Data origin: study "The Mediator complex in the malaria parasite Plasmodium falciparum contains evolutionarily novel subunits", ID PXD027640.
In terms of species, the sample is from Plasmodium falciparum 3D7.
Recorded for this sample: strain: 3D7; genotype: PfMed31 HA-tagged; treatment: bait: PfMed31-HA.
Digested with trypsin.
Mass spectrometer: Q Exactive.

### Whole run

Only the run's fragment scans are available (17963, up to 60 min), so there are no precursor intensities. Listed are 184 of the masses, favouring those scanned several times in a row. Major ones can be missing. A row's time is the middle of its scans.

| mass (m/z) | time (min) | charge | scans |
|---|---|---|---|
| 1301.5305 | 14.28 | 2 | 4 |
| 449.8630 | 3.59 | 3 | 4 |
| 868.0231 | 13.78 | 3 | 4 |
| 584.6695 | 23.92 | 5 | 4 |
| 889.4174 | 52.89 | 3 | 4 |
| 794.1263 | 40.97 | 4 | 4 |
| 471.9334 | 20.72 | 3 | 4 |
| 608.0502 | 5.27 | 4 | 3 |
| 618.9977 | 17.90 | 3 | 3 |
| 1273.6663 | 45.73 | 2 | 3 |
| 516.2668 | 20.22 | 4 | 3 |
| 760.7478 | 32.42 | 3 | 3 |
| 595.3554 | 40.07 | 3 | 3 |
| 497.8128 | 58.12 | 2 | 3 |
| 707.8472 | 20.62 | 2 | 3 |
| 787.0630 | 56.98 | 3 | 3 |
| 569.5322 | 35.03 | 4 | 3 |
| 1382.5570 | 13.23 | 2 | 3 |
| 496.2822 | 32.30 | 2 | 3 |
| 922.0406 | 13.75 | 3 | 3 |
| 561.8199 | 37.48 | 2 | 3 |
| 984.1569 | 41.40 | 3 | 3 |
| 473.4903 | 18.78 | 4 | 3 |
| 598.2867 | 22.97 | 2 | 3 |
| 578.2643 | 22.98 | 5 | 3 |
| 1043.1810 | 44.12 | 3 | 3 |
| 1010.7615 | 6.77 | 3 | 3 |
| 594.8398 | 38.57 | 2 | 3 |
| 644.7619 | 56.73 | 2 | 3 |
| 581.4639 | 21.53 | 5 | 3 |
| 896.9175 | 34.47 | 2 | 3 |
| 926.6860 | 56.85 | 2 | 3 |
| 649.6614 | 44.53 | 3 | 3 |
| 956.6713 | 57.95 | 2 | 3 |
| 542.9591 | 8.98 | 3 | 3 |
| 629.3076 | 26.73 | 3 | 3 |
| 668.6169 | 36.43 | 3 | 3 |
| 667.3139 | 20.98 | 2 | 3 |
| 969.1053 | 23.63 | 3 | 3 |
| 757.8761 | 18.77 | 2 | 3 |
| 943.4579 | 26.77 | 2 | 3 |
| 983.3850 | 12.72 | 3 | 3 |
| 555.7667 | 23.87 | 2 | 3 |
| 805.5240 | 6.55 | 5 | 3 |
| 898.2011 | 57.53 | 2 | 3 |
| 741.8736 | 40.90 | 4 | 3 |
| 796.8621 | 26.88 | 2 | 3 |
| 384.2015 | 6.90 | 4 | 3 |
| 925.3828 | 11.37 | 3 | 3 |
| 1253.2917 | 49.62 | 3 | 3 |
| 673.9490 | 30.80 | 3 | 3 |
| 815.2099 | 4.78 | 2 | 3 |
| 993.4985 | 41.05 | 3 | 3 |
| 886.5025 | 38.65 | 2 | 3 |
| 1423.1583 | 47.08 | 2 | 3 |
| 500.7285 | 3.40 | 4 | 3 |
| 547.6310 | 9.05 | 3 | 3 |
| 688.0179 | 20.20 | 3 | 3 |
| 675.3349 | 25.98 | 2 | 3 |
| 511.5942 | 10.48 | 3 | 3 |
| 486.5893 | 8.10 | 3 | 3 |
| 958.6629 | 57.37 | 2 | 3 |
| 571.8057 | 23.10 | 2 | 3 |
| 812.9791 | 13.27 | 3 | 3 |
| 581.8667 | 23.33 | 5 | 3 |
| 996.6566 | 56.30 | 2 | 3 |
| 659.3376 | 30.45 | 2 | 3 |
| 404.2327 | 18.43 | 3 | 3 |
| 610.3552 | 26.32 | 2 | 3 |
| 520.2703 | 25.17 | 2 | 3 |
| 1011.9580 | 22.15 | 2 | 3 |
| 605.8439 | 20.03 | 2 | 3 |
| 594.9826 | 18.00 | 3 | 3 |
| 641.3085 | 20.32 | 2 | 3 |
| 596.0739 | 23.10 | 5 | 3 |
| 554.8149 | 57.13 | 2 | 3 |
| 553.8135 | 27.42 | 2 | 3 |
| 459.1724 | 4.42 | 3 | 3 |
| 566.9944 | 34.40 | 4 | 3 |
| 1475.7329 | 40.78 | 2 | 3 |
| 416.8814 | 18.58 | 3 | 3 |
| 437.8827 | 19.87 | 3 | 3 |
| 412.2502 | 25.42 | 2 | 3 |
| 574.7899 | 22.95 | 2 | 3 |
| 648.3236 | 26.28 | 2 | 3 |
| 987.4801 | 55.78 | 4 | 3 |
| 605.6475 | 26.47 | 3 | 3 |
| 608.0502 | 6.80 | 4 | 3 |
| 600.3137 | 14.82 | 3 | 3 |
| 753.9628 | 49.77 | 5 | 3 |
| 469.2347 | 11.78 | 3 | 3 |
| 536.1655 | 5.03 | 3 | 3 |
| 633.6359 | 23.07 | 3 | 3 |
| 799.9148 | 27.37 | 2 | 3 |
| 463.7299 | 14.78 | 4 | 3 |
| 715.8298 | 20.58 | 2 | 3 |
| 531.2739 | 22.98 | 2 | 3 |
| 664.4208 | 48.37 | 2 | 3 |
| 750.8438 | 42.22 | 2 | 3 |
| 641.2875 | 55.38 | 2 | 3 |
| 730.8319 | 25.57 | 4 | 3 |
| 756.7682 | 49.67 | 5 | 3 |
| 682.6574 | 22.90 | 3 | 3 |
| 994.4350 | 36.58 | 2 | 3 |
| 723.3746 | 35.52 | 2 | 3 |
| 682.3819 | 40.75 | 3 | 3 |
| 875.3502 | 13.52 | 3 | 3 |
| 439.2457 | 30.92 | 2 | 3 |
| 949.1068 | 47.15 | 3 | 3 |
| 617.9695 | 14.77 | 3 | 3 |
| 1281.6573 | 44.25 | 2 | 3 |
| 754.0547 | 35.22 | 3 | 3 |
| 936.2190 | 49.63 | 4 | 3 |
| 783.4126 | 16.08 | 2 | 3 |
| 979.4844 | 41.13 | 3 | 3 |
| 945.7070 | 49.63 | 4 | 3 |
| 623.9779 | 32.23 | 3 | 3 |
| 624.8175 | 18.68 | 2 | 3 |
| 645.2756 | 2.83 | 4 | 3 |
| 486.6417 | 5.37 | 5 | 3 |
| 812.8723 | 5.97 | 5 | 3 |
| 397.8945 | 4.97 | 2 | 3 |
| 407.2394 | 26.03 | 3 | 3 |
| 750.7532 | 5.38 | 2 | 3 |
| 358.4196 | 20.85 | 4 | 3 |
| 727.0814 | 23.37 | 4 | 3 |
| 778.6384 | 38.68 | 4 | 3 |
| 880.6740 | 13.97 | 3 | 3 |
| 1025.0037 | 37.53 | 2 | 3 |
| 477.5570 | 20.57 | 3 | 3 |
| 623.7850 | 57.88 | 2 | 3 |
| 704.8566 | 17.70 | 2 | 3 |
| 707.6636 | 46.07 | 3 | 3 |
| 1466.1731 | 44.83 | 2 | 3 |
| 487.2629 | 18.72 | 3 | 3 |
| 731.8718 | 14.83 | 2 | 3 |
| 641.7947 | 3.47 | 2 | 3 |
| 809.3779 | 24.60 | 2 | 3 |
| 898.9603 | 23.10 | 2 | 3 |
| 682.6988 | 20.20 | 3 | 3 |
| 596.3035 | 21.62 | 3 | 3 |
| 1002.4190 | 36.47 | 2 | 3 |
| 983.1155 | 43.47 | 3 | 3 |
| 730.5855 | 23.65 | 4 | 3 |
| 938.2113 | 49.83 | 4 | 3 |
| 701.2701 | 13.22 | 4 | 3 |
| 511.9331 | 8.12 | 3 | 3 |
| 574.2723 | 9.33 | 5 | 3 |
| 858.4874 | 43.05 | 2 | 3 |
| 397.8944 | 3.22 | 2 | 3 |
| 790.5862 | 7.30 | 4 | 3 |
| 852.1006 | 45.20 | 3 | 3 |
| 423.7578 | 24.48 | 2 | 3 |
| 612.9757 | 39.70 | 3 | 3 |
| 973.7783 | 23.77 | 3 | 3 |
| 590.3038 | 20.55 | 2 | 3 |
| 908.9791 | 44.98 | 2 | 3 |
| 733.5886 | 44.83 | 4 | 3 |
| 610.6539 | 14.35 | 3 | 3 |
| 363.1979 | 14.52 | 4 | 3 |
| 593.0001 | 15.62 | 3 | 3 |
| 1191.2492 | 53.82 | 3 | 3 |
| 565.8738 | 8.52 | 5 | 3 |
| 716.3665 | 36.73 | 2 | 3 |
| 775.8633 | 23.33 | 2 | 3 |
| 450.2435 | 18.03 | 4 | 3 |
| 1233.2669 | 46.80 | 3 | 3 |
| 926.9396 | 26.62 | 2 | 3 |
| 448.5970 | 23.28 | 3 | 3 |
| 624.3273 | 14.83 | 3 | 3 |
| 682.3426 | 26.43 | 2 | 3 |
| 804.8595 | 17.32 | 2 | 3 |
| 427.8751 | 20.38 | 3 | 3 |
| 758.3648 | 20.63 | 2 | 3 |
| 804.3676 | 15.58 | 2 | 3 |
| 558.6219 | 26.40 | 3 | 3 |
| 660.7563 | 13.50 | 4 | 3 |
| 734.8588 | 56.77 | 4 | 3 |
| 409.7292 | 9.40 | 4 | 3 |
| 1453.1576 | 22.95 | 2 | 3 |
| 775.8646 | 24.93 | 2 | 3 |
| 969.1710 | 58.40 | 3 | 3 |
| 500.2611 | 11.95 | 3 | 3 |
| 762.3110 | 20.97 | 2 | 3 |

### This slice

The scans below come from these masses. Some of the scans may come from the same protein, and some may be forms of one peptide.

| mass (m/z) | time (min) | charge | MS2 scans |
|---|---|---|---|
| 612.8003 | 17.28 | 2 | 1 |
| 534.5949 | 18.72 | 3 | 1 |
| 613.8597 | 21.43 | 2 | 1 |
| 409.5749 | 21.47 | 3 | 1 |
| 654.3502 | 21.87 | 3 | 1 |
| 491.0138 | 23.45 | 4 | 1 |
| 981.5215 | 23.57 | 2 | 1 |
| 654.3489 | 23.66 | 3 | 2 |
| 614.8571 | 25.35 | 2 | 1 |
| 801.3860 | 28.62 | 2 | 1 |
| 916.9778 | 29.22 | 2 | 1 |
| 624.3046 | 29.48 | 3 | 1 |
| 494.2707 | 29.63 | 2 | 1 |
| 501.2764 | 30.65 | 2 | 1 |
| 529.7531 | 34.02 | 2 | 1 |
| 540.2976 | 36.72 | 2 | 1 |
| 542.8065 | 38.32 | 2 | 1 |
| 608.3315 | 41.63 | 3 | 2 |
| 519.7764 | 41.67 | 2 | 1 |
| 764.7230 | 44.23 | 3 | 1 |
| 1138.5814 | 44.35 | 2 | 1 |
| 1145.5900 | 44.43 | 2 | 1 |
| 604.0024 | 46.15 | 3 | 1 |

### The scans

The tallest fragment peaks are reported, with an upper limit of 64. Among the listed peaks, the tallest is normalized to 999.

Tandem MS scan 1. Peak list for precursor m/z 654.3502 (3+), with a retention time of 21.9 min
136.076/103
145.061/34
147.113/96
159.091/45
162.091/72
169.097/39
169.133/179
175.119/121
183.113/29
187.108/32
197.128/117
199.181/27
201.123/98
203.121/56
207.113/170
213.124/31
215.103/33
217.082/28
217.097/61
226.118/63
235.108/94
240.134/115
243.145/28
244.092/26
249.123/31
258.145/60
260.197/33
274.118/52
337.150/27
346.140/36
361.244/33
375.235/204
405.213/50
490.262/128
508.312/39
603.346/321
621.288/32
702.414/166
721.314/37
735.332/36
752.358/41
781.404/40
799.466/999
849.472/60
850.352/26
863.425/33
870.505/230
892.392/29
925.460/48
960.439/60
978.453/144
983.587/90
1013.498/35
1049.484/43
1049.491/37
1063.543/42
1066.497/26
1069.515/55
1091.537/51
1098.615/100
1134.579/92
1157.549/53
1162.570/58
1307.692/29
Fragment annotation:
m/z 169.097: internal-AP
m/z 169.133: internal-PV-CO
m/z 175.119: y1
m/z 183.113: internal-VT-H2O
m/z 187.108: internal-DV-CO
m/z 197.128: internal-PV
m/z 201.123: internal-VT
m/z 207.113: internal-FS-CO
m/z 215.103: internal-DV
m/z 217.082: internal-SE
m/z 217.097: internal-FS-H2O
m/z 235.108: internal-FS
m/z 240.134: b2-H2O
m/z 243.145: internal-NK
m/z 244.092: internal-EN
m/z 258.145: b2
m/z 375.235: y3
m/z 405.213: b3
m/z 490.262: y4
m/z 603.346: y5
m/z 621.288: b5
m/z 702.414: y6
m/z 735.332: b6
m/z 799.466: y7
m/z 863.425: b7
m/z 870.505: y8
m/z 960.439: b8-H2O
m/z 978.453: b8
m/z 983.587: y9
m/z 1063.543: a9
m/z 1091.537: b9
m/z 1098.615: y10
m/z 1134.579: a10
m/z 1162.570: b10
Best match: KEFSENKDIAPVIDVTR - 99%

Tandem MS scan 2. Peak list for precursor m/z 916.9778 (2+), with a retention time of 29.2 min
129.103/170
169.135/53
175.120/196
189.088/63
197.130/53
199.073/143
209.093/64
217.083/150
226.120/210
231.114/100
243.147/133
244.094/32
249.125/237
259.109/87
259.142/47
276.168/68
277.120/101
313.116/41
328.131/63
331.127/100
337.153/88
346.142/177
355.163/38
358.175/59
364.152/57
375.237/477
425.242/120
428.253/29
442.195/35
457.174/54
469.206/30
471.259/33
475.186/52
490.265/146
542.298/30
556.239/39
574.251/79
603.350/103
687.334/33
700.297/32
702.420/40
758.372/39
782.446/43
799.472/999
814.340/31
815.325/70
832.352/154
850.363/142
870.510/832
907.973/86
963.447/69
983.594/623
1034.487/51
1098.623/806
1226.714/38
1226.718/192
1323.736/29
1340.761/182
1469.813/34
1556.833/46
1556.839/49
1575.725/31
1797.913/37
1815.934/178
Compared with scan 1, the neutral mass is about 128.09 Da lighter. Recurring here: that scan's y3, y4, y5, y6, y7, y8, y9 and y10. Shifted by that mass: that scan's b3 to 277.120 (b2 here), b8 to 850.363 (b7 here), b9 to 963.447 (b8 here), b10 to 1034.487 (b9 here).
Fragment annotation:
m/z 169.135: internal-PV-CO
m/z 175.120: y1
m/z 189.088: internal-SE-CO
m/z 197.130: internal-PV
m/z 199.073: internal-SE-H2O
m/z 217.083: internal-SE
m/z 243.147: internal-NK
m/z 244.094: internal-EN
m/z 249.125: a2
m/z 259.109: b2-H2O
m/z 259.142: y2-NH3
m/z 276.168: y2
m/z 277.120: b2
m/z 313.116: internal-SEN-H2O
m/z 331.127: internal-SEN
m/z 346.142: b3-H2O
m/z 358.175: internal-NKD
m/z 364.152: b3
m/z 375.237: y3
m/z 425.242: internal-PVID
m/z 428.253: internal-KDIA
m/z 471.259: internal-NKDI
m/z 475.186: b4-H2O
m/z 490.265: y4
m/z 603.350: y5
m/z 702.420: y6
m/z 782.446: y7-NH3
m/z 799.472: y7
m/z 832.352: b7-H2O
m/z 850.363: b7
m/z 870.510: y8
m/z 907.973: parent-H2O++
m/z 963.447: b8
m/z 983.594: y9
m/z 1034.487: b9
m/z 1098.623: y10
m/z 1226.714: y11
m/z 1323.736: y12-NH3
m/z 1340.761: y12
m/z 1469.813: y13
m/z 1556.833: y14
Best match: EFSENKDIAPVIDVTR - 90%

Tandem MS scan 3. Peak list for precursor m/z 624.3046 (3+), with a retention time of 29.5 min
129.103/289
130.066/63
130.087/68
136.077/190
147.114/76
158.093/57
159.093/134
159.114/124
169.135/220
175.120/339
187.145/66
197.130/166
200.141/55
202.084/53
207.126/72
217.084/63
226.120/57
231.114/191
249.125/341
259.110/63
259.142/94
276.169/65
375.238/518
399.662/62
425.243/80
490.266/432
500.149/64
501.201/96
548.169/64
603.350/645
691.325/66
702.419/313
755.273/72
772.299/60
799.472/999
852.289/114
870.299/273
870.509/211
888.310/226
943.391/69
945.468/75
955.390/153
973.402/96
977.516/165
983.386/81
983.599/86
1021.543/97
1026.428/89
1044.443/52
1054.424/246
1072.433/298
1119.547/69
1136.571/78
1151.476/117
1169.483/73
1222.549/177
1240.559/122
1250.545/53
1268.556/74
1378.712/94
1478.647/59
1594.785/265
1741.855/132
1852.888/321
Compared with scan 2, this peptide measures about 37.95 Da heavier. Recurring here: that scan's y2, y3, y4, y5, y6, y7, y8 and y9. Moved by the same mass: scan 2's b7 to 888.310, b9 to 1072.433, y10 to 1136.571, y12 to 1378.712, y14 to 1594.785.
Fragment annotation:
m/z 158.093: y1-NH3
m/z 169.135: internal-PV-CO
m/z 175.120: y1
m/z 197.130: internal-PV
m/z 217.084: internal-SE
m/z 249.125: a2
m/z 259.110: b2-H2O
m/z 259.142: y2-NH3
m/z 276.169: y2
m/z 375.238: y3
m/z 425.243: internal-PVID
m/z 490.266: y4
m/z 501.201: b8++
m/z 603.350: y5
m/z 691.325: b12++
m/z 702.419: y6
m/z 799.472: y7
m/z 870.299: b7-H2O
m/z 870.509: y8
m/z 888.310: b7
m/z 983.386: b8-H2O
m/z 983.599: y9
m/z 1044.443: a9
m/z 1054.424: b9-H2O
m/z 1072.433: b9
m/z 1119.547: y10-NH3
m/z 1136.571: y10
m/z 1151.476: b10-H2O
m/z 1169.483: b10
m/z 1240.559: a11
m/z 1250.545: b11-H2O
m/z 1268.556: b11
m/z 1378.712: y12
m/z 1478.647: b13-H2O
m/z 1594.785: y14
m/z 1741.855: y15
Best match: EFSENKDIAPVIDVTR + a potassium ion in place of a proton (+37.956 Da) (site open) - 90%

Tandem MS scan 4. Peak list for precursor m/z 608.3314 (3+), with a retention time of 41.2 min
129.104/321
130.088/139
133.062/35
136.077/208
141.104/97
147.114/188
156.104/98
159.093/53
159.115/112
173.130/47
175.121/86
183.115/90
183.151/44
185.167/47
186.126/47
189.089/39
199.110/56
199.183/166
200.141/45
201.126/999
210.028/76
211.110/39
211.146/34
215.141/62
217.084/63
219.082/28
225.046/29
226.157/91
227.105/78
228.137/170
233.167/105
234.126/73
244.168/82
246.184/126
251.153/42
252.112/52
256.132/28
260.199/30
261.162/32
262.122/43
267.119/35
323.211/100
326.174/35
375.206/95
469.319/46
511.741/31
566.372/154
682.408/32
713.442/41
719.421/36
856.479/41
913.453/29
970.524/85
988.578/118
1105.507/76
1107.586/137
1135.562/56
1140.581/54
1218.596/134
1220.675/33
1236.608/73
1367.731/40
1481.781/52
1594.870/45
Fragment annotation:
m/z 129.104: y1-H2O
m/z 130.088: y1-NH3
m/z 147.114: y1
m/z 201.126: a2
m/z 211.110: b2-H2O
m/z 246.184: y2
m/z 375.206: internal-LNF
m/z 719.421: y6
m/z 856.479: y7
m/z 970.524: y8
m/z 1107.586: y9
m/z 1218.596: b10-NH3
m/z 1220.675: y10
m/z 1367.731: y11
m/z 1481.781: y12
m/z 1594.870: y13
Best match: DILNFLHNHMQTIVK - 90%

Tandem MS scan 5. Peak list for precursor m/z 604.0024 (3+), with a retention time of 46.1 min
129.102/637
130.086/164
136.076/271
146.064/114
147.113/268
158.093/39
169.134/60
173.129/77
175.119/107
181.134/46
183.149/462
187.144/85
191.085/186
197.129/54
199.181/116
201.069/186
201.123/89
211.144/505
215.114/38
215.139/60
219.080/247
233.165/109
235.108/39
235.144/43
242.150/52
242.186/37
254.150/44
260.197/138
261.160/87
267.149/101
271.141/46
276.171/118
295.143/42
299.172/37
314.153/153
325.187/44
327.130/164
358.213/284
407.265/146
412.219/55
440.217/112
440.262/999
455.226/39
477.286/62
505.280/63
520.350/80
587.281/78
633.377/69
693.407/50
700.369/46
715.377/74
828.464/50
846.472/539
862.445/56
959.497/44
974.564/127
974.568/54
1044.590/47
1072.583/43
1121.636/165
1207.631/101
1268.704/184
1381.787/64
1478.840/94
Fragment annotation:
m/z 129.102: y1-H2O
m/z 130.086: y1-NH3
m/z 147.113: y1
m/z 191.085: a2
m/z 201.069: b2-H2O
m/z 219.080: b2
m/z 242.186: y2-H2O
m/z 260.197: y2
m/z 314.153: b3-H2O
m/z 327.130: internal-PND
m/z 358.213: internal-PLF
m/z 407.265: y3
m/z 440.217: internal-PNDI
m/z 455.226: internal-KPND
m/z 505.280: internal-PLFF
m/z 520.350: y4
m/z 587.281: internal-PNDIF
m/z 633.377: internal-PLFFK
m/z 700.369: internal-PNDIFL
m/z 828.464: y7-H2O
m/z 846.472: y7
m/z 974.568: y8
m/z 1121.636: y9
m/z 1268.704: y10
m/z 1381.787: y11
m/z 1478.840: y12
Best match: MSIPLFFKPNDIFLK - 99%

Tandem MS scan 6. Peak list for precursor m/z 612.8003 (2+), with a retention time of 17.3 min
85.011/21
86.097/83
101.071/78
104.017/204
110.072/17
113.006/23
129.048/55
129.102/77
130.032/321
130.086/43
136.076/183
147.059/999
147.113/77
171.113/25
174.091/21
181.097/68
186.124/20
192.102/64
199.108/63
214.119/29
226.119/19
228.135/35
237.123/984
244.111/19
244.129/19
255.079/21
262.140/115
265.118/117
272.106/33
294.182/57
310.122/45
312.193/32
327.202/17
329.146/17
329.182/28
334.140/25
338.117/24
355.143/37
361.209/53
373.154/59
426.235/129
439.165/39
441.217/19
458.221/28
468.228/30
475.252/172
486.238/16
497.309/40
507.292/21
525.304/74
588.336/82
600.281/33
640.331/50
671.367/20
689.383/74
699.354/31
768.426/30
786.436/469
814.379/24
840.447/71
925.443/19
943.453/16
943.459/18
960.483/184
Fragment annotation:
m/z 86.097: imm. L/I
m/z 129.102: y1-H2O
m/z 130.086: y1-NH3
m/z 136.076: imm. Y
m/z 147.113: y1
m/z 171.113: internal-PT-CO
m/z 181.097: internal-PT-H2O
m/z 186.124: internal-NV-CO
m/z 199.108: internal-PT
m/z 214.119: internal-NV
m/z 228.135: internal-IN
m/z 237.123: a2
m/z 244.111: internal-C(+71.04)P-CO
m/z 244.129: y2-H2O
m/z 262.140: y2
m/z 265.118: b2
m/z 272.106: internal-C(+71.04)P
m/z 294.182: internal-PTI-H2O
m/z 310.122: internal-YC(+71.04)-CO
m/z 312.193: internal-PTI
m/z 327.202: internal-INV
m/z 329.146: internal-NVD
m/z 329.182: internal-TIN
m/z 338.117: internal-YC(+71.04)
m/z 355.143: internal-C(+71.04)PT-H2O
m/z 361.209: y3
m/z 373.154: internal-C(+71.04)PT
m/z 426.235: internal-PTIN
m/z 439.165: b3
m/z 458.221: y4-NH3
m/z 475.252: y4
m/z 486.238: internal-C(+71.04)PTI
m/z 525.304: internal-PTINV
m/z 588.336: y5
m/z 640.331: internal-PTINVD
m/z 671.367: y6-H2O
m/z 689.383: y6
m/z 768.426: y7-H2O
m/z 786.436: y7
m/z 943.453: y8-NH3
m/z 960.483: y8
Best match: TYC(+71.04)PTINVDK - 90%

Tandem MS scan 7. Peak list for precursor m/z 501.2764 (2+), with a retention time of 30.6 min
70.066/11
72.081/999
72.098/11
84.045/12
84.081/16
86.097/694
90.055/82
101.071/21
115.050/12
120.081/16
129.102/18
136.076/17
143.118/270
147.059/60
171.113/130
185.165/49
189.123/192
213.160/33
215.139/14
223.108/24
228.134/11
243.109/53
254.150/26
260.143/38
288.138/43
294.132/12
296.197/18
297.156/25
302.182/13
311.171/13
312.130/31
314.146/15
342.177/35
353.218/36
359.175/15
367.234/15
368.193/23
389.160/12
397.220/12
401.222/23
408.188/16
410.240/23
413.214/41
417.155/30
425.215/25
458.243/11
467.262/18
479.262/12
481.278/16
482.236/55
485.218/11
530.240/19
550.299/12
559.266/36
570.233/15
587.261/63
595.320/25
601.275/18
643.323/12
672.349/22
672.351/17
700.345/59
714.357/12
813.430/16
Fragment annotation:
m/z 72.081: imm. V
m/z 84.045: imm. Q-NH3
m/z 86.097: imm. L/I
m/z 90.055: y1
m/z 101.071: imm. Q
m/z 115.050: internal-GG
m/z 143.118: a2
m/z 171.113: b2
m/z 185.165: internal-LV-CO
m/z 189.123: y2
m/z 213.160: internal-LV
m/z 228.134: b3
m/z 243.109: internal-GGQ
m/z 260.143: internal-C(+71.04)I-CO
m/z 288.138: internal-C(+71.04)I
m/z 342.177: internal-VGGQ
m/z 401.222: internal-C(+71.04)IL
m/z 413.214: b5
m/z 417.155: internal-GGQC(+71.04)
m/z 559.266: a6
m/z 570.233: b6-NH3
m/z 587.261: b6
m/z 672.349: a7
m/z 700.345: b7
m/z 813.430: b8
Best match: AVGGQC(+71.04)ILVA - 90%

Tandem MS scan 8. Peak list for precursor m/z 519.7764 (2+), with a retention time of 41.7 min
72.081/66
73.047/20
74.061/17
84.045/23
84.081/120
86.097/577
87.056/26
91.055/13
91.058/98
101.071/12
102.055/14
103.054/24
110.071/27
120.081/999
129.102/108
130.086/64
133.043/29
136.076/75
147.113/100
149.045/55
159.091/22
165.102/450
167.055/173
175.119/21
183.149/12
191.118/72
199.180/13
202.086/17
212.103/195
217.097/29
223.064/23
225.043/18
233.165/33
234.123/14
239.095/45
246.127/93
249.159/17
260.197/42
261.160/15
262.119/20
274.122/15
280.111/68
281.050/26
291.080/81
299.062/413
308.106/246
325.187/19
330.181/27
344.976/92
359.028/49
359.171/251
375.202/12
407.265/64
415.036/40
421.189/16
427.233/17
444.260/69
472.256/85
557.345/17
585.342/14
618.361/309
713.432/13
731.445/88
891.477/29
Fragment annotation:
m/z 84.081: imm. K-NH3
m/z 86.097: imm. L/I
m/z 87.056: imm. N
m/z 120.081: imm. F
m/z 129.102: y1-H2O
m/z 130.086: y1-NH3
m/z 133.043: imm. C(cam)
m/z 147.113: y1
m/z 212.103: internal-PN
m/z 234.123: internal-NF-CO
m/z 246.127: internal-C(+57.02)I-CO
m/z 260.197: y2
m/z 261.160: y4++
m/z 262.119: internal-NF
m/z 274.122: internal-C(+57.02)I
m/z 280.111: a2
m/z 308.106: b2
m/z 325.187: internal-IPN
m/z 359.171: internal-PNF
m/z 375.202: internal-NFL
m/z 407.265: y3
m/z 421.189: b3
m/z 472.256: internal-IPNF
m/z 618.361: y5
m/z 731.445: y6
m/z 891.477: y7
Best match: FC(+57.02)IPNFLK - 99%

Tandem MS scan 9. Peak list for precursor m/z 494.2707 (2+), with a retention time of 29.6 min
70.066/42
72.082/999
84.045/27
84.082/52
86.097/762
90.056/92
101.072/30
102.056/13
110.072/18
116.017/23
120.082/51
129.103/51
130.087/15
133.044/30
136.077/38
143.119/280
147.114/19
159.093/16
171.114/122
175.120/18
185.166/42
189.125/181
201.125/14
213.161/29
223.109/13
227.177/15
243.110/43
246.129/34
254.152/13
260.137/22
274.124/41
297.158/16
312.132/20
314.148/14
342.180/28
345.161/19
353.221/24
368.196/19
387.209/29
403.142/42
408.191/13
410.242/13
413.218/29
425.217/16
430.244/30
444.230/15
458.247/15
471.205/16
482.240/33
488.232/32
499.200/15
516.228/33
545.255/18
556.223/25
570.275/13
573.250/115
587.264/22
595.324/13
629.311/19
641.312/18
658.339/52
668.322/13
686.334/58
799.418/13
Compared with scan 7, the neutral mass is about 14.01 Da lighter. The peaks in common include that scan's b2, b5, y1 and y2. Moved by the same mass: that scan's b6 to 573.250, b7 to 686.334, b8 to 799.418.
Fragment annotation:
m/z 72.082: imm. V
m/z 84.045: imm. Q-NH3
m/z 86.097: imm. L/I
m/z 90.056: y1
m/z 101.072: imm. Q
m/z 133.044: imm. C(cam)
m/z 143.119: a2
m/z 171.114: b2
m/z 185.166: internal-LV-CO
m/z 189.125: y2
m/z 213.161: internal-LV
m/z 227.177: internal-IL
m/z 243.110: internal-GGQ
m/z 246.129: internal-C(+57.02)I-CO
m/z 274.124: internal-C(+57.02)I
m/z 342.180: internal-VGGQ
m/z 387.209: internal-C(+57.02)IL
m/z 403.142: internal-GGQC(+57.02)
m/z 413.218: b5
m/z 545.255: a6
m/z 556.223: b6-NH3
m/z 573.250: b6
m/z 658.339: a7
m/z 668.322: b7-H2O
m/z 686.334: b7
m/z 799.418: b8
Best match: AVGGQC(+57.02)ILVA - 90%

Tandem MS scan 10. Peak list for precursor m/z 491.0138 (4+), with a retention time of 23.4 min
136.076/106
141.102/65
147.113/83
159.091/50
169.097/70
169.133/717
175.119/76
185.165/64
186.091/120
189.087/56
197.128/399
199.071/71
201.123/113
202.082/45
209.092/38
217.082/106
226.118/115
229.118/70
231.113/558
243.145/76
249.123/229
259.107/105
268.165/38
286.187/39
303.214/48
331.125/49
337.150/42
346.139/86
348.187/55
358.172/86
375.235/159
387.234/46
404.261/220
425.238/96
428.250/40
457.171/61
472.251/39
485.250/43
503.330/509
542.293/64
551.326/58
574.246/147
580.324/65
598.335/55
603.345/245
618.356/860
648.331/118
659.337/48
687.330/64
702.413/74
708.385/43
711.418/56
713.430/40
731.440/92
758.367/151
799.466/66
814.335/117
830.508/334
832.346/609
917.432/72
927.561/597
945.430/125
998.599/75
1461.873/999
Relative to scan 2, this peptide measures about 128.09 Da heavier. Shifted by that mass: that scan's y1 to 303.214 (y2 here), y2 to 404.261 (y3 here), y3 to 503.330 (y4 here), y4 to 618.356 (y5 here), y5 to 731.440 (y6 here).
Fragment annotation:
m/z 141.102: internal-AP-CO
m/z 147.113: y1
m/z 169.097: internal-AP
m/z 169.133: internal-PV-CO
m/z 189.087: internal-SE-CO
m/z 197.128: internal-PV
m/z 199.071: internal-SE-H2O
m/z 201.123: internal-VT
m/z 217.082: internal-SE
m/z 229.118: internal-DI
m/z 243.145: internal-NK
m/z 249.123: a2
m/z 259.107: b2-H2O
m/z 268.165: internal-APV
m/z 286.187: y2-NH3
m/z 303.214: y2
m/z 331.125: internal-SEN
m/z 346.139: b3-H2O
m/z 358.172: internal-NKD
m/z 387.234: y3-NH3
m/z 404.261: y3
m/z 425.238: internal-PVID
m/z 428.250: internal-KDIA
m/z 472.251: internal-DVTR
m/z 503.330: y4
m/z 618.356: y5
m/z 713.430: y6-H2O
m/z 731.440: y6
m/z 830.508: y7
m/z 832.346: b7-H2O
m/z 927.561: y8
m/z 945.430: b8-H2O
m/z 998.599: y9
Best match: EFSENKDIAPVIDVTRK - 99%
Another precursor seems to contribute: FLHSIIISNVNSK (3+, m/z 491.28): y3 348.187, b4 485.250, b5 598.335, y6 648.331, b6 711.418

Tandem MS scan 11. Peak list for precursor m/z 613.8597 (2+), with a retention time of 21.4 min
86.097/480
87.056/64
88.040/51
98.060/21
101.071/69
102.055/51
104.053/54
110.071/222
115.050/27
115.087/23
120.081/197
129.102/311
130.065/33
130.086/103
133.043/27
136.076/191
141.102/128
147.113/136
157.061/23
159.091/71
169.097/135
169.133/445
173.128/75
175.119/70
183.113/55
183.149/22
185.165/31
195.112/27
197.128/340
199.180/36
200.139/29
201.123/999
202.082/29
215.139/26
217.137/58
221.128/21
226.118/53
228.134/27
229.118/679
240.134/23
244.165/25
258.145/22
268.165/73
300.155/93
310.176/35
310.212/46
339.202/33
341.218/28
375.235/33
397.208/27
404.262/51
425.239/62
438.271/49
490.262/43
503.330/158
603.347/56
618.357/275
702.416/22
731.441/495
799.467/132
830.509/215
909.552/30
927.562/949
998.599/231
Compared with scan 10, the neutral mass is about 734.32 Da lighter. Recurring here: scan 10's y1, y3, y4, y5, y6, y7, y8 and y9.
Fragment annotation:
m/z 86.097: imm. L/I
m/z 88.040: a1
m/z 129.102: y1-H2O
m/z 130.086: y1-NH3
m/z 141.102: internal-AP-CO
m/z 147.113: y1
m/z 169.097: internal-AP
m/z 169.133: internal-PV-CO
m/z 197.128: internal-PV
m/z 201.123: a2
m/z 229.118: b2
m/z 268.165: internal-APV
m/z 300.155: b3
m/z 310.212: internal-PVI
m/z 397.208: b4
m/z 404.262: y3
m/z 425.239: internal-PVID
m/z 503.330: y4
m/z 618.357: y5
m/z 731.441: y6
m/z 830.509: y7
m/z 909.552: y8-H2O
m/z 927.562: y8
m/z 998.599: y9
Best match: DIAPVIDVTRK - 99%

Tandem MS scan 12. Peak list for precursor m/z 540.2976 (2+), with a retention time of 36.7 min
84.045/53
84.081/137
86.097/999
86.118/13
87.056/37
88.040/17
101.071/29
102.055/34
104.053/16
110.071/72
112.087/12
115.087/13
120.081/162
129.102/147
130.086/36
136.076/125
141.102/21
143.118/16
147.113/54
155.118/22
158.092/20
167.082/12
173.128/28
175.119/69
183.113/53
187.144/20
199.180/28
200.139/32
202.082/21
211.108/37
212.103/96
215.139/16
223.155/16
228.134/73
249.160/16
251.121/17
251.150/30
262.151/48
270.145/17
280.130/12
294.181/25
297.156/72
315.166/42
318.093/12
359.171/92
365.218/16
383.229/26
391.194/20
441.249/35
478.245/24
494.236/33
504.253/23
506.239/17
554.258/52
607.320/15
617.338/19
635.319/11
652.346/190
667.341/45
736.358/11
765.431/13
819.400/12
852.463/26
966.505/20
Fragment annotation:
m/z 84.081: imm. K-NH3
m/z 86.097: imm. L/I
m/z 87.056: imm. N
m/z 120.081: imm. F
m/z 129.102: y1-H2O
m/z 130.086: y1-NH3
m/z 147.113: y1
m/z 200.139: a2
m/z 202.082: internal-NS
m/z 211.108: b2-NH3
m/z 212.103: internal-PN
m/z 228.134: b2
m/z 294.181: y2
m/z 297.156: b3-H2O
m/z 315.166: b3
m/z 359.171: internal-PNF
m/z 441.249: y3
m/z 506.239: internal-PNFF
m/z 635.319: y5-NH3
m/z 652.346: y5
m/z 765.431: y6
m/z 852.463: y7
m/z 966.505: y8
Best match: INSIPNFFK - 99%

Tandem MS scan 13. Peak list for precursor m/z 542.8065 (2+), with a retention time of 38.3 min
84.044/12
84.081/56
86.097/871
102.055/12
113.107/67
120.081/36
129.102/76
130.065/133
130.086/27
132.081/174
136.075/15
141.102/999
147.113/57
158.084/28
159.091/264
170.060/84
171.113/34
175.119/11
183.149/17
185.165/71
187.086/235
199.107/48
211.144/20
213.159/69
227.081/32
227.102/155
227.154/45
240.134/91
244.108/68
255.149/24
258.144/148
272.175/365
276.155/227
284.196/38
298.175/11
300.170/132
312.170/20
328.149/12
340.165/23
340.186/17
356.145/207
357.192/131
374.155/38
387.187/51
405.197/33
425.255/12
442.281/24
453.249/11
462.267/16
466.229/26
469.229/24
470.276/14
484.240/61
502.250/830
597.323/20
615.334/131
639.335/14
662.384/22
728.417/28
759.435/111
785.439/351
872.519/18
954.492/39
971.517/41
Fragment annotation:
m/z 84.044: imm. E-H2O
m/z 84.081: imm. K-NH3
m/z 86.097: imm. L/I
m/z 102.055: imm. E
m/z 129.102: y1-H2O
m/z 130.086: y1-NH3
m/z 147.113: y1
m/z 159.091: imm. W
m/z 171.113: internal-GL
m/z 183.149: internal-LP-CO
m/z 199.107: internal-PE-CO
m/z 211.144: internal-LP
m/z 227.102: internal-PE
m/z 244.108: internal-WG
m/z 258.144: y2-H2O
m/z 272.175: a2
m/z 276.155: y2
m/z 284.196: internal-GLL
m/z 300.170: b2
m/z 340.186: internal-LPE
m/z 356.145: internal-PEE
m/z 357.192: b3
m/z 387.187: y3-H2O
m/z 405.197: y3
m/z 442.281: a4
m/z 469.229: internal-LPEE
m/z 470.276: b4
m/z 484.240: y4-H2O
m/z 502.250: y4
m/z 597.323: y5-H2O
m/z 615.334: y5
m/z 728.417: y6
m/z 785.439: y7
m/z 954.492: y8-NH3
m/z 971.517: y8
Best match: LWGLLPEEK - 99%

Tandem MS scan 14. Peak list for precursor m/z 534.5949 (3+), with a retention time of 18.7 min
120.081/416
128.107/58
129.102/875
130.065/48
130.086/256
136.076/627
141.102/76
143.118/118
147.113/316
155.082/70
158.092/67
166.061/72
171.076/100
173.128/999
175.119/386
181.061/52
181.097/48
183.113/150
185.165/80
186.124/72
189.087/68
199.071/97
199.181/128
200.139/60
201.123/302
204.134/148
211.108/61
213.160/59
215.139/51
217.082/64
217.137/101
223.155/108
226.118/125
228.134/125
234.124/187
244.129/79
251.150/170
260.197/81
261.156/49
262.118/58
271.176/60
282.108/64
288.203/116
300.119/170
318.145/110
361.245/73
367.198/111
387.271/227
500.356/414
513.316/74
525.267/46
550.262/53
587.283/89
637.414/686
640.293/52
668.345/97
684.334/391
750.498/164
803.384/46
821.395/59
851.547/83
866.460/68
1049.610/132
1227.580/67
Fragment annotation: nothing assigned
Best match: no peptide assigned

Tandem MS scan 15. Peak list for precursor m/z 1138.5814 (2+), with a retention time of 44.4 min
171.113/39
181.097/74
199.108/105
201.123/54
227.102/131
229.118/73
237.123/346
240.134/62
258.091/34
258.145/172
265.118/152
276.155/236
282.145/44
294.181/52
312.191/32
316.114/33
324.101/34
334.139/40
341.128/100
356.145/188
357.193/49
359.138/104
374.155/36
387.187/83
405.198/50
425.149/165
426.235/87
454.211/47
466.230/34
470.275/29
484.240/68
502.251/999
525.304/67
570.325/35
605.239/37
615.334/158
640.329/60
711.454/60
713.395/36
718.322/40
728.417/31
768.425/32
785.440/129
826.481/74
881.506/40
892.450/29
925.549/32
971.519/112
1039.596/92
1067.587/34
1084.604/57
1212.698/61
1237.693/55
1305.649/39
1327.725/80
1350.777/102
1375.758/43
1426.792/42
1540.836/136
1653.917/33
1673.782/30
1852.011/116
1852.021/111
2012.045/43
Compared with scan 13, this peptide measures about 1191.55 Da heavier. The peaks in common include that scan's y2, y3, y4, y5, y6, y7 and y8.
Fragment annotation:
m/z 171.113: internal-GL
m/z 181.097: internal-PT-H2O
m/z 199.108: internal-PT
m/z 227.102: internal-PE
m/z 237.123: a2
m/z 258.091: internal-C(+57.02)P
m/z 258.145: y2-H2O
m/z 265.118: b2
m/z 276.155: y2
m/z 294.181: internal-PTI-H2O
m/z 312.191: internal-PTI
m/z 324.101: internal-YC(+57.02)
m/z 341.128: internal-C(+57.02)PT-H2O
m/z 356.145: internal-PEE
m/z 357.193: internal-LWG
m/z 359.138: internal-C(+57.02)PT
m/z 387.187: y3-H2O
m/z 405.198: y3
m/z 425.149: b3
m/z 426.235: internal-PTIN
m/z 470.275: internal-LWGL
m/z 484.240: y4-H2O
m/z 502.251: y4
m/z 525.304: internal-PTINV
m/z 605.239: b5-H2O
m/z 615.334: y5
m/z 640.329: internal-PTINVD
m/z 718.322: b6-H2O
m/z 728.417: y6
m/z 785.440: y7
m/z 971.519: y8
m/z 1084.604: y9
m/z 1212.698: y10
m/z 1305.649: b11
m/z 1327.725: y11
m/z 1426.792: y12
m/z 1540.836: y13
m/z 1653.917: y14
m/z 1852.021: y16
m/z 2012.045: y17
Best match: TYC(+57.02)PTINVDKLWGLLPEEK - 99%

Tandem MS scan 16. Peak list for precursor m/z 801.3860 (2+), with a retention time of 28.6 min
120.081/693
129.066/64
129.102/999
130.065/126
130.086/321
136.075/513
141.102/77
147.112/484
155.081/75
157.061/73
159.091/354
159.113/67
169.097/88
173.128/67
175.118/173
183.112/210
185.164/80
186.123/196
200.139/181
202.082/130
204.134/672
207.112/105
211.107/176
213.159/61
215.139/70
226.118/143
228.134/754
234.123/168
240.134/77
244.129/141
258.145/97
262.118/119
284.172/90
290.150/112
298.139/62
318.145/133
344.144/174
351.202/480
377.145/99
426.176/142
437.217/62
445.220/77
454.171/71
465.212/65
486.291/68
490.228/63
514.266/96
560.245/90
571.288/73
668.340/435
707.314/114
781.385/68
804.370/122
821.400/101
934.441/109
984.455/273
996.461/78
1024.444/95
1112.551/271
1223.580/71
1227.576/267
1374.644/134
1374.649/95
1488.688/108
Fragment annotation:
m/z 120.081: imm. F
m/z 129.102: y1-H2O
m/z 130.086: y1-NH3
m/z 136.075: imm. Y
m/z 147.112: y1
m/z 155.081: internal-PG
m/z 186.123: y2-H2O
m/z 200.139: a2
m/z 204.134: y2
m/z 211.107: b2-NH3
m/z 228.134: b2
m/z 234.123: internal-NF-CO
m/z 244.129: internal-DK
m/z 262.118: internal-NF
m/z 318.145: internal-PGY
m/z 351.202: y3
m/z 377.145: internal-NFD
m/z 445.220: internal-KYH(+15.99)
m/z 465.212: internal-PGYF
m/z 490.228: b4
m/z 514.266: y4
m/z 560.245: internal-DKYH(+15.99)
m/z 571.288: y5
m/z 668.340: y6
m/z 781.385: b6
m/z 804.370: y7-NH3
m/z 821.400: y7
m/z 934.441: b7
m/z 984.455: y8
m/z 1112.551: y9
m/z 1227.576: y10
m/z 1374.649: y11
m/z 1488.688: y12
Best match: INFDKYH(+15.99)PGYFGK - 90%

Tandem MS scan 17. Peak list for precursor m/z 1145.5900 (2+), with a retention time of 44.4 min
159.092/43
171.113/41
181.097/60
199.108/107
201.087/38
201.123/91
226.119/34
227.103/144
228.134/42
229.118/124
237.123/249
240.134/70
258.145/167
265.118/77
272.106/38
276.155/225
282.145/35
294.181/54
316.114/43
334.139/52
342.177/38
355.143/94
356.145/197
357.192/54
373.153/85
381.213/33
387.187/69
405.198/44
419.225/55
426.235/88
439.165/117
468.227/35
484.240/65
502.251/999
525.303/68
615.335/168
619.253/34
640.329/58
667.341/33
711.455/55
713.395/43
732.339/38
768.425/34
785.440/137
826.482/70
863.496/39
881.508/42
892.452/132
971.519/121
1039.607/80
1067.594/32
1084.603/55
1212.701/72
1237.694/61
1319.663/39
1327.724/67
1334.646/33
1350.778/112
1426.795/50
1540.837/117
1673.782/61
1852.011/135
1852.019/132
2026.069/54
Relative to scan 15, the neutral mass is about 14.02 Da heavier. The peaks in common include that scan's y7, y8, y9, y10, y11, y12, y13 and y16. Moved by the same mass: that scan's b3 to 439.165, b11 to 1319.663, y17 to 2026.069.
Fragment annotation:
m/z 159.092: imm. W
m/z 171.113: internal-GL
m/z 181.097: internal-PT-H2O
m/z 199.108: internal-PT
m/z 227.103: internal-PE
m/z 228.134: internal-IN
m/z 237.123: a2
m/z 258.145: y2-H2O
m/z 265.118: b2
m/z 272.106: internal-C(+71.04)P
m/z 276.155: y2
m/z 355.143: internal-C(+71.04)PT-H2O
m/z 356.145: internal-PEE
m/z 357.192: internal-LWG
m/z 373.153: internal-C(+71.04)PT
m/z 387.187: y3-H2O
m/z 405.198: y3
m/z 426.235: internal-PTIN
m/z 439.165: b3
m/z 484.240: y4-H2O
m/z 502.251: y4
m/z 525.303: internal-PTINV
m/z 615.335: y5
m/z 619.253: b5-H2O
m/z 640.329: internal-PTINVD
m/z 732.339: b6-H2O
m/z 785.440: y7
m/z 971.519: y8
m/z 1084.603: y9
m/z 1212.701: y10
m/z 1319.663: b11
m/z 1327.724: y11
m/z 1426.795: y12
m/z 1540.837: y13
m/z 1852.019: y16
m/z 2026.069: y17
Best match: TYC(+71.04)PTINVDKLWGLLPEEK - 90%

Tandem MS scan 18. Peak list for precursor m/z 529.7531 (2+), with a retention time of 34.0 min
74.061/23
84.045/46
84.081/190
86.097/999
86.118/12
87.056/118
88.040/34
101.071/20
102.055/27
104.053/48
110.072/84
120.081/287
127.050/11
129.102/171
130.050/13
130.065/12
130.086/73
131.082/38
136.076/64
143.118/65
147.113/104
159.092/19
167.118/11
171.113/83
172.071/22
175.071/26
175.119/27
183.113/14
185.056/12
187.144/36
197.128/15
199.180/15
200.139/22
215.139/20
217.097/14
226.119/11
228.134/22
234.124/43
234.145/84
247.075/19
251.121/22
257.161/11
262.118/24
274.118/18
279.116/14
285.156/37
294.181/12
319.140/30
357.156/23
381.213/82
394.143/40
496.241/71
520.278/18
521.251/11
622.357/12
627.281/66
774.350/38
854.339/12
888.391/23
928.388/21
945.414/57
Fragment annotation:
m/z 84.081: imm. K-NH3
m/z 86.097: imm. L/I
m/z 87.056: imm. N
m/z 88.040: imm. D
m/z 104.053: imm. M
m/z 120.081: imm. F
m/z 129.102: y1-H2O
m/z 130.086: y1-NH3
m/z 143.118: a2
m/z 147.113: y1
m/z 171.113: b2
m/z 172.071: internal-GN
m/z 234.124: internal-NF-CO
m/z 234.145: y2
m/z 247.075: internal-MD
m/z 251.121: internal-FM-CO
m/z 257.161: a3
m/z 262.118: internal-NF
m/z 279.116: internal-FM
m/z 285.156: b3
m/z 319.140: internal-GNF
m/z 381.213: y3
m/z 394.143: internal-FMD
m/z 496.241: y4
m/z 627.281: y5
m/z 774.350: y6
m/z 888.391: y7
m/z 928.388: y8-NH3
m/z 945.414: y8
Best match: LGNFMDFSK - 99%

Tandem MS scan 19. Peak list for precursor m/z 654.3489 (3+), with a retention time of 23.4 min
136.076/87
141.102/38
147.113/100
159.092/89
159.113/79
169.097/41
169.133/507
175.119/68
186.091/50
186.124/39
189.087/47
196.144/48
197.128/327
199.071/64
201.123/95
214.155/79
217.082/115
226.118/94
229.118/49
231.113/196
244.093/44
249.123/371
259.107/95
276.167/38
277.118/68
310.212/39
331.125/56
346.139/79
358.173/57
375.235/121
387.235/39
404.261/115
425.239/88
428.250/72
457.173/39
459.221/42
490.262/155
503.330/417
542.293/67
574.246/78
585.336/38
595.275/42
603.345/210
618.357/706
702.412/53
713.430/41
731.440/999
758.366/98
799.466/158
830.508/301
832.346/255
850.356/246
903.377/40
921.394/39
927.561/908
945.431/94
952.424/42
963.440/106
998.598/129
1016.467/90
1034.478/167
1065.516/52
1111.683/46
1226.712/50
The same neutral mass as scan 10, in a different charge state and at about the same time. Shared peaks include that scan's y1, y3, y4, y5, y6, y7, y8 and y9.
Fragment annotation:
m/z 141.102: internal-AP-CO
m/z 147.113: y1
m/z 169.097: internal-AP
m/z 169.133: internal-PV-CO
m/z 189.087: internal-SE-CO
m/z 197.128: internal-PV
m/z 199.071: internal-SE-H2O
m/z 201.123: internal-VT
m/z 217.082: internal-SE
m/z 229.118: internal-DI
m/z 244.093: internal-EN
m/z 249.123: a2
m/z 259.107: b2-H2O
m/z 277.118: b2
m/z 310.212: internal-PVI
m/z 331.125: internal-SEN
m/z 346.139: b3-H2O
m/z 358.173: internal-NKD
m/z 387.235: y3-NH3
m/z 404.261: y3
m/z 425.239: internal-PVID
m/z 428.250: internal-KDIA
m/z 459.221: internal-SENK
m/z 503.330: y4
m/z 618.357: y5
m/z 713.430: y6-H2O
m/z 731.440: y6
m/z 830.508: y7
m/z 832.346: b7-H2O
m/z 850.356: b7
m/z 927.561: y8
m/z 945.431: b8-H2O
m/z 963.440: b8
m/z 998.598: y9
m/z 1016.467: b9-H2O
m/z 1034.478: b9
m/z 1111.683: y10
m/z 1226.712: y11
Best match: EFSENKDIAPVIDVTRK - 99%

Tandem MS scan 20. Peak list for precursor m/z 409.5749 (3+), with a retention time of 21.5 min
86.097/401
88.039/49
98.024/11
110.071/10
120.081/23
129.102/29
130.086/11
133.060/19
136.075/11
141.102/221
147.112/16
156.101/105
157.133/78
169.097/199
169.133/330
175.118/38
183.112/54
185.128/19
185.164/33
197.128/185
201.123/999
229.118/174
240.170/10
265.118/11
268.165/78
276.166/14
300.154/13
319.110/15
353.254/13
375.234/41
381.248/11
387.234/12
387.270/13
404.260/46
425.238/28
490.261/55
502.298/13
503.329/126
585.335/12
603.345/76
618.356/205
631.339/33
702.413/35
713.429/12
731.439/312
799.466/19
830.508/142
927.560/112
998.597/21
Same neutral mass as scan 11, at another charge and at about the same time. The peaks in common include that scan's y1, y3, y4, y5, y6, y7, y8 and y9.
Fragment annotation:
m/z 86.097: imm. L/I
m/z 88.039: a1
m/z 129.102: y1-H2O
m/z 130.086: y1-NH3
m/z 141.102: internal-AP-CO
m/z 147.112: y1
m/z 157.133: internal-IA-CO
m/z 169.097: internal-AP
m/z 169.133: internal-PV-CO
m/z 185.128: internal-IA
m/z 197.128: internal-PV
m/z 201.123: a2
m/z 229.118: b2
m/z 268.165: internal-APV
m/z 300.154: b3
m/z 381.248: internal-IAPV
m/z 387.234: y3-NH3
m/z 404.260: y3
m/z 425.238: internal-PVID
m/z 503.329: y4
m/z 618.356: y5
m/z 713.429: y6-H2O
m/z 731.439: y6
m/z 830.508: y7
m/z 927.560: y8
m/z 998.597: y9
Best match: DIAPVIDVTRK - 99%

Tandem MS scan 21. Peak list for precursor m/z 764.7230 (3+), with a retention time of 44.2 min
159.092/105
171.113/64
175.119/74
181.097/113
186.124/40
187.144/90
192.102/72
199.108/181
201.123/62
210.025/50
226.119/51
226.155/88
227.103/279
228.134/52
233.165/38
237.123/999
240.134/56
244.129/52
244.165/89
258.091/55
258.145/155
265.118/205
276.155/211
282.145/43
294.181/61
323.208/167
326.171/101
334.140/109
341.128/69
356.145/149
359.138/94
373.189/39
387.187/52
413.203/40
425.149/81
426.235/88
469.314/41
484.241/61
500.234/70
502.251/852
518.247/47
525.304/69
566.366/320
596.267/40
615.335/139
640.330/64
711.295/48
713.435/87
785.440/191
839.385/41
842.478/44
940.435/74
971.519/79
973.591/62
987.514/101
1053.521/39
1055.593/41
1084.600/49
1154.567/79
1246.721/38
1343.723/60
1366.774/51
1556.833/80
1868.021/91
Fragment annotation:
m/z 159.092: imm. W
m/z 171.113: internal-GL
m/z 181.097: internal-PT-H2O
m/z 199.108: internal-PT
m/z 227.103: internal-PE
m/z 228.134: internal-IN
m/z 237.123: a2
m/z 244.129: internal-DK
m/z 258.091: internal-C(+57.02)P
m/z 258.145: y2-H2O
m/z 265.118: b2
m/z 276.155: y2
m/z 341.128: internal-C(+57.02)PT-H2O
m/z 356.145: internal-PEE
m/z 359.138: internal-C(+57.02)PT
m/z 373.189: internal-LW(+15.99)G
m/z 387.187: y3-H2O
m/z 425.149: b3
m/z 426.235: internal-PTIN
m/z 484.241: y4-H2O
m/z 502.251: y4
m/z 525.304: internal-PTINV
m/z 615.335: y5
m/z 640.330: internal-PTINVD
m/z 785.440: y7
m/z 987.514: y8
m/z 1343.723: y11
m/z 1556.833: y13
m/z 1868.021: y16
Best match: TYC(+57.02)PTINVDKLW(+15.99)GLLPEEK - 50%; or anything else - 50%

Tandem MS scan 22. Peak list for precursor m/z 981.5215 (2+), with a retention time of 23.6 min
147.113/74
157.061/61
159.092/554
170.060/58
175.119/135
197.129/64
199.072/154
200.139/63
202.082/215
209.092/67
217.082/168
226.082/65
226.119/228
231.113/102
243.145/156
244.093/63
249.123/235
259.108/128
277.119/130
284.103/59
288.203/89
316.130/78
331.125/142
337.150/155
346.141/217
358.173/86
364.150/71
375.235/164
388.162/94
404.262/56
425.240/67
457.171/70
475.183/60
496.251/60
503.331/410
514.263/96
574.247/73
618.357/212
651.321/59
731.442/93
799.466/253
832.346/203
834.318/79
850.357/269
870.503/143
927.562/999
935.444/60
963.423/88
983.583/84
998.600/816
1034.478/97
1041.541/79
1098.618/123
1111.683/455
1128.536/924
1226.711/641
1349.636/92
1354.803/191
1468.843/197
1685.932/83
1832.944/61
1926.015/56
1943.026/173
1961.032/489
Fragment annotation:
m/z 147.113: y1
m/z 197.129: internal-PV
m/z 199.072: internal-SE-H2O
m/z 217.082: internal-SE
m/z 226.082: internal-EN-H2O
m/z 243.145: internal-NK
m/z 244.093: internal-EN
m/z 249.123: a2
m/z 259.108: b2-H2O
m/z 277.119: b2
m/z 331.125: internal-SEN
m/z 346.141: b3-H2O
m/z 358.173: internal-NKD
m/z 364.150: b3
m/z 404.262: y3
m/z 425.240: internal-PVID
m/z 475.183: b4-H2O
m/z 503.331: y4
m/z 618.357: y5
m/z 731.442: y6
m/z 832.346: b7-H2O
m/z 850.357: b7
m/z 927.562: y8
m/z 998.600: y9
m/z 1034.478: b9
m/z 1111.683: y10
m/z 1226.711: y11
m/z 1354.803: y12
m/z 1468.843: y13
m/z 1961.032: parent
Best match: EFSENKDIAPVIDVTRK at M+1 - 99%

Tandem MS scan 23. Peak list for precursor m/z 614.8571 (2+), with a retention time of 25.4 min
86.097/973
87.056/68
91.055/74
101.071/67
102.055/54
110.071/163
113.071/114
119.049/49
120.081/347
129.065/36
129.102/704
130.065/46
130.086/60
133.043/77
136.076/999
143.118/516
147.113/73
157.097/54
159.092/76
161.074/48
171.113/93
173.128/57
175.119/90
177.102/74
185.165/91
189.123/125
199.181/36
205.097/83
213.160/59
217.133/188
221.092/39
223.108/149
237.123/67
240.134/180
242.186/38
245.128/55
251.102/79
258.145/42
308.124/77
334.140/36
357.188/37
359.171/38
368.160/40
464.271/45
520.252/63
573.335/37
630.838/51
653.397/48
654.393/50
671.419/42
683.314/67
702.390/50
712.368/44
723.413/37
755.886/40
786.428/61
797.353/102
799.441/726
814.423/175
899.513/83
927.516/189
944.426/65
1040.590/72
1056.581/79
Against scan 9, this peptide measures about 241.17 Da heavier. The peaks in common include that scan's y2. Shifted by that mass: that scan's b5 to 654.393 (b7 here), b6 to 814.423 (b8 here), b7 to 927.516 (b9 here), b8 to 1040.590 (b10 here).
Fragment annotation:
m/z 86.097: imm. L/I
m/z 101.071: imm. Q
m/z 133.043: imm. C(cam)
m/z 171.113: y2-H2O
m/z 189.123: y2
m/z 242.186: b2
m/z 654.393: b7
m/z 786.428: a8
m/z 814.423: b8
m/z 899.513: a9
m/z 927.516: b9
m/z 1040.590: b10
Best match: IKAVGGQC(+57.02)ILVA - 90%

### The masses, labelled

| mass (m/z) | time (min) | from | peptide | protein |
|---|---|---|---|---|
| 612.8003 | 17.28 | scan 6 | TYC(+71.04)PTINVDK | 60S ribosomal protein L27a, putative (C6KT23) |
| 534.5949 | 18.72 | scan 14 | not assigned | - |
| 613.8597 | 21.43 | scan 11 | DIAPVIDVTRK | 60S ribosomal protein L27a, putative (C6KT23) |
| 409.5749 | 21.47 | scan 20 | DIAPVIDVTRK | 60S ribosomal protein L27a, putative (C6KT23) |
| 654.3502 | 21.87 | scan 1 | KEFSENKDIAPVIDVTR | 60S ribosomal protein L27a, putative (C6KT23) |
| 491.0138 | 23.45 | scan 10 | EFSENKDIAPVIDVTRK | 60S ribosomal protein L27a, putative (C6KT23) |
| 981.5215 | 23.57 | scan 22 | EFSENKDIAPVIDVTRK at M+1 | 60S ribosomal protein L27a, putative (C6KT23) |
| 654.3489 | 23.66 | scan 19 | EFSENKDIAPVIDVTRK | 60S ribosomal protein L27a, putative (C6KT23) |
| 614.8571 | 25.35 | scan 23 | IKAVGGQC(+57.02)ILVA | 60S ribosomal protein L27a, putative (C6KT23) |
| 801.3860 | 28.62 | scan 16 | INFDKYH(+15.99)PGYFGK | 60S ribosomal protein L27a, putative (C6KT23) |
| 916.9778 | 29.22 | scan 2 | EFSENKDIAPVIDVTR | 60S ribosomal protein L27a, putative (C6KT23) |
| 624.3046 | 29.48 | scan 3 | EFSENKDIAPVIDVTR, carrying a potassium ion in place of a proton (+37.956 Da) at an undetermined site | 60S ribosomal protein L27a, putative (C6KT23) |
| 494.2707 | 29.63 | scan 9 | AVGGQC(+57.02)ILVA | 60S ribosomal protein L27a, putative (C6KT23) |
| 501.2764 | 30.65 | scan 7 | AVGGQC(+71.04)ILVA | 60S ribosomal protein L27a, putative (C6KT23) |
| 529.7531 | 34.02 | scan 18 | LGNFMDFSK | DDX31 |
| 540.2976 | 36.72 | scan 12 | INSIPNFFK | Translation initiation factor eIF2B subunit gamma (A0A5K1K977) |
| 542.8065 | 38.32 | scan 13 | LWGLLPEEK | 60S ribosomal protein L27a, putative (C6KT23) |
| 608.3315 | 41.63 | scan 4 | DILNFLHNHMQTIVK | DDX31 |
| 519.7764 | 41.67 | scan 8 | FC(+57.02)IPNFLK | DDX31 |
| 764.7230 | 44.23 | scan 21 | TYC(+57.02)PTINVDKLW(+15.99)GLLPEEK (only a guess) | 60S ribosomal protein L27a, putative (C6KT23), if the peptide is right |
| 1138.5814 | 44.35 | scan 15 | TYC(+57.02)PTINVDKLWGLLPEEK | 60S ribosomal protein L27a, putative (C6KT23) |
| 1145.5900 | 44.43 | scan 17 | TYC(+71.04)PTINVDKLWGLLPEEK | 60S ribosomal protein L27a, putative (C6KT23) |
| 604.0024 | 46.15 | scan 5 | MSIPLFFKPNDIFLK | DDX31 |

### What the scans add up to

- Scans 1, 2, 3, 6, 7, 9, 10, 11, 13, 15, 16, 17, 19, 20, 22 and 23: 10 peptides of 60S ribosomal protein L27a, putative (PF3D7_0618300, C6KT23). These scans cover residues 43-55, 68-86, 88-105 and 137-148 of its 148 residues. Scan 21 may belong here too.
- Scans 4, 5, 8 and 18: 4 peptides of ATP-dependent DNA helicase DDX31 (DDX31, Q8IBN8). These scans cover residues 202-216, 684-692, 781-788 and 793-807 of its 899 residues.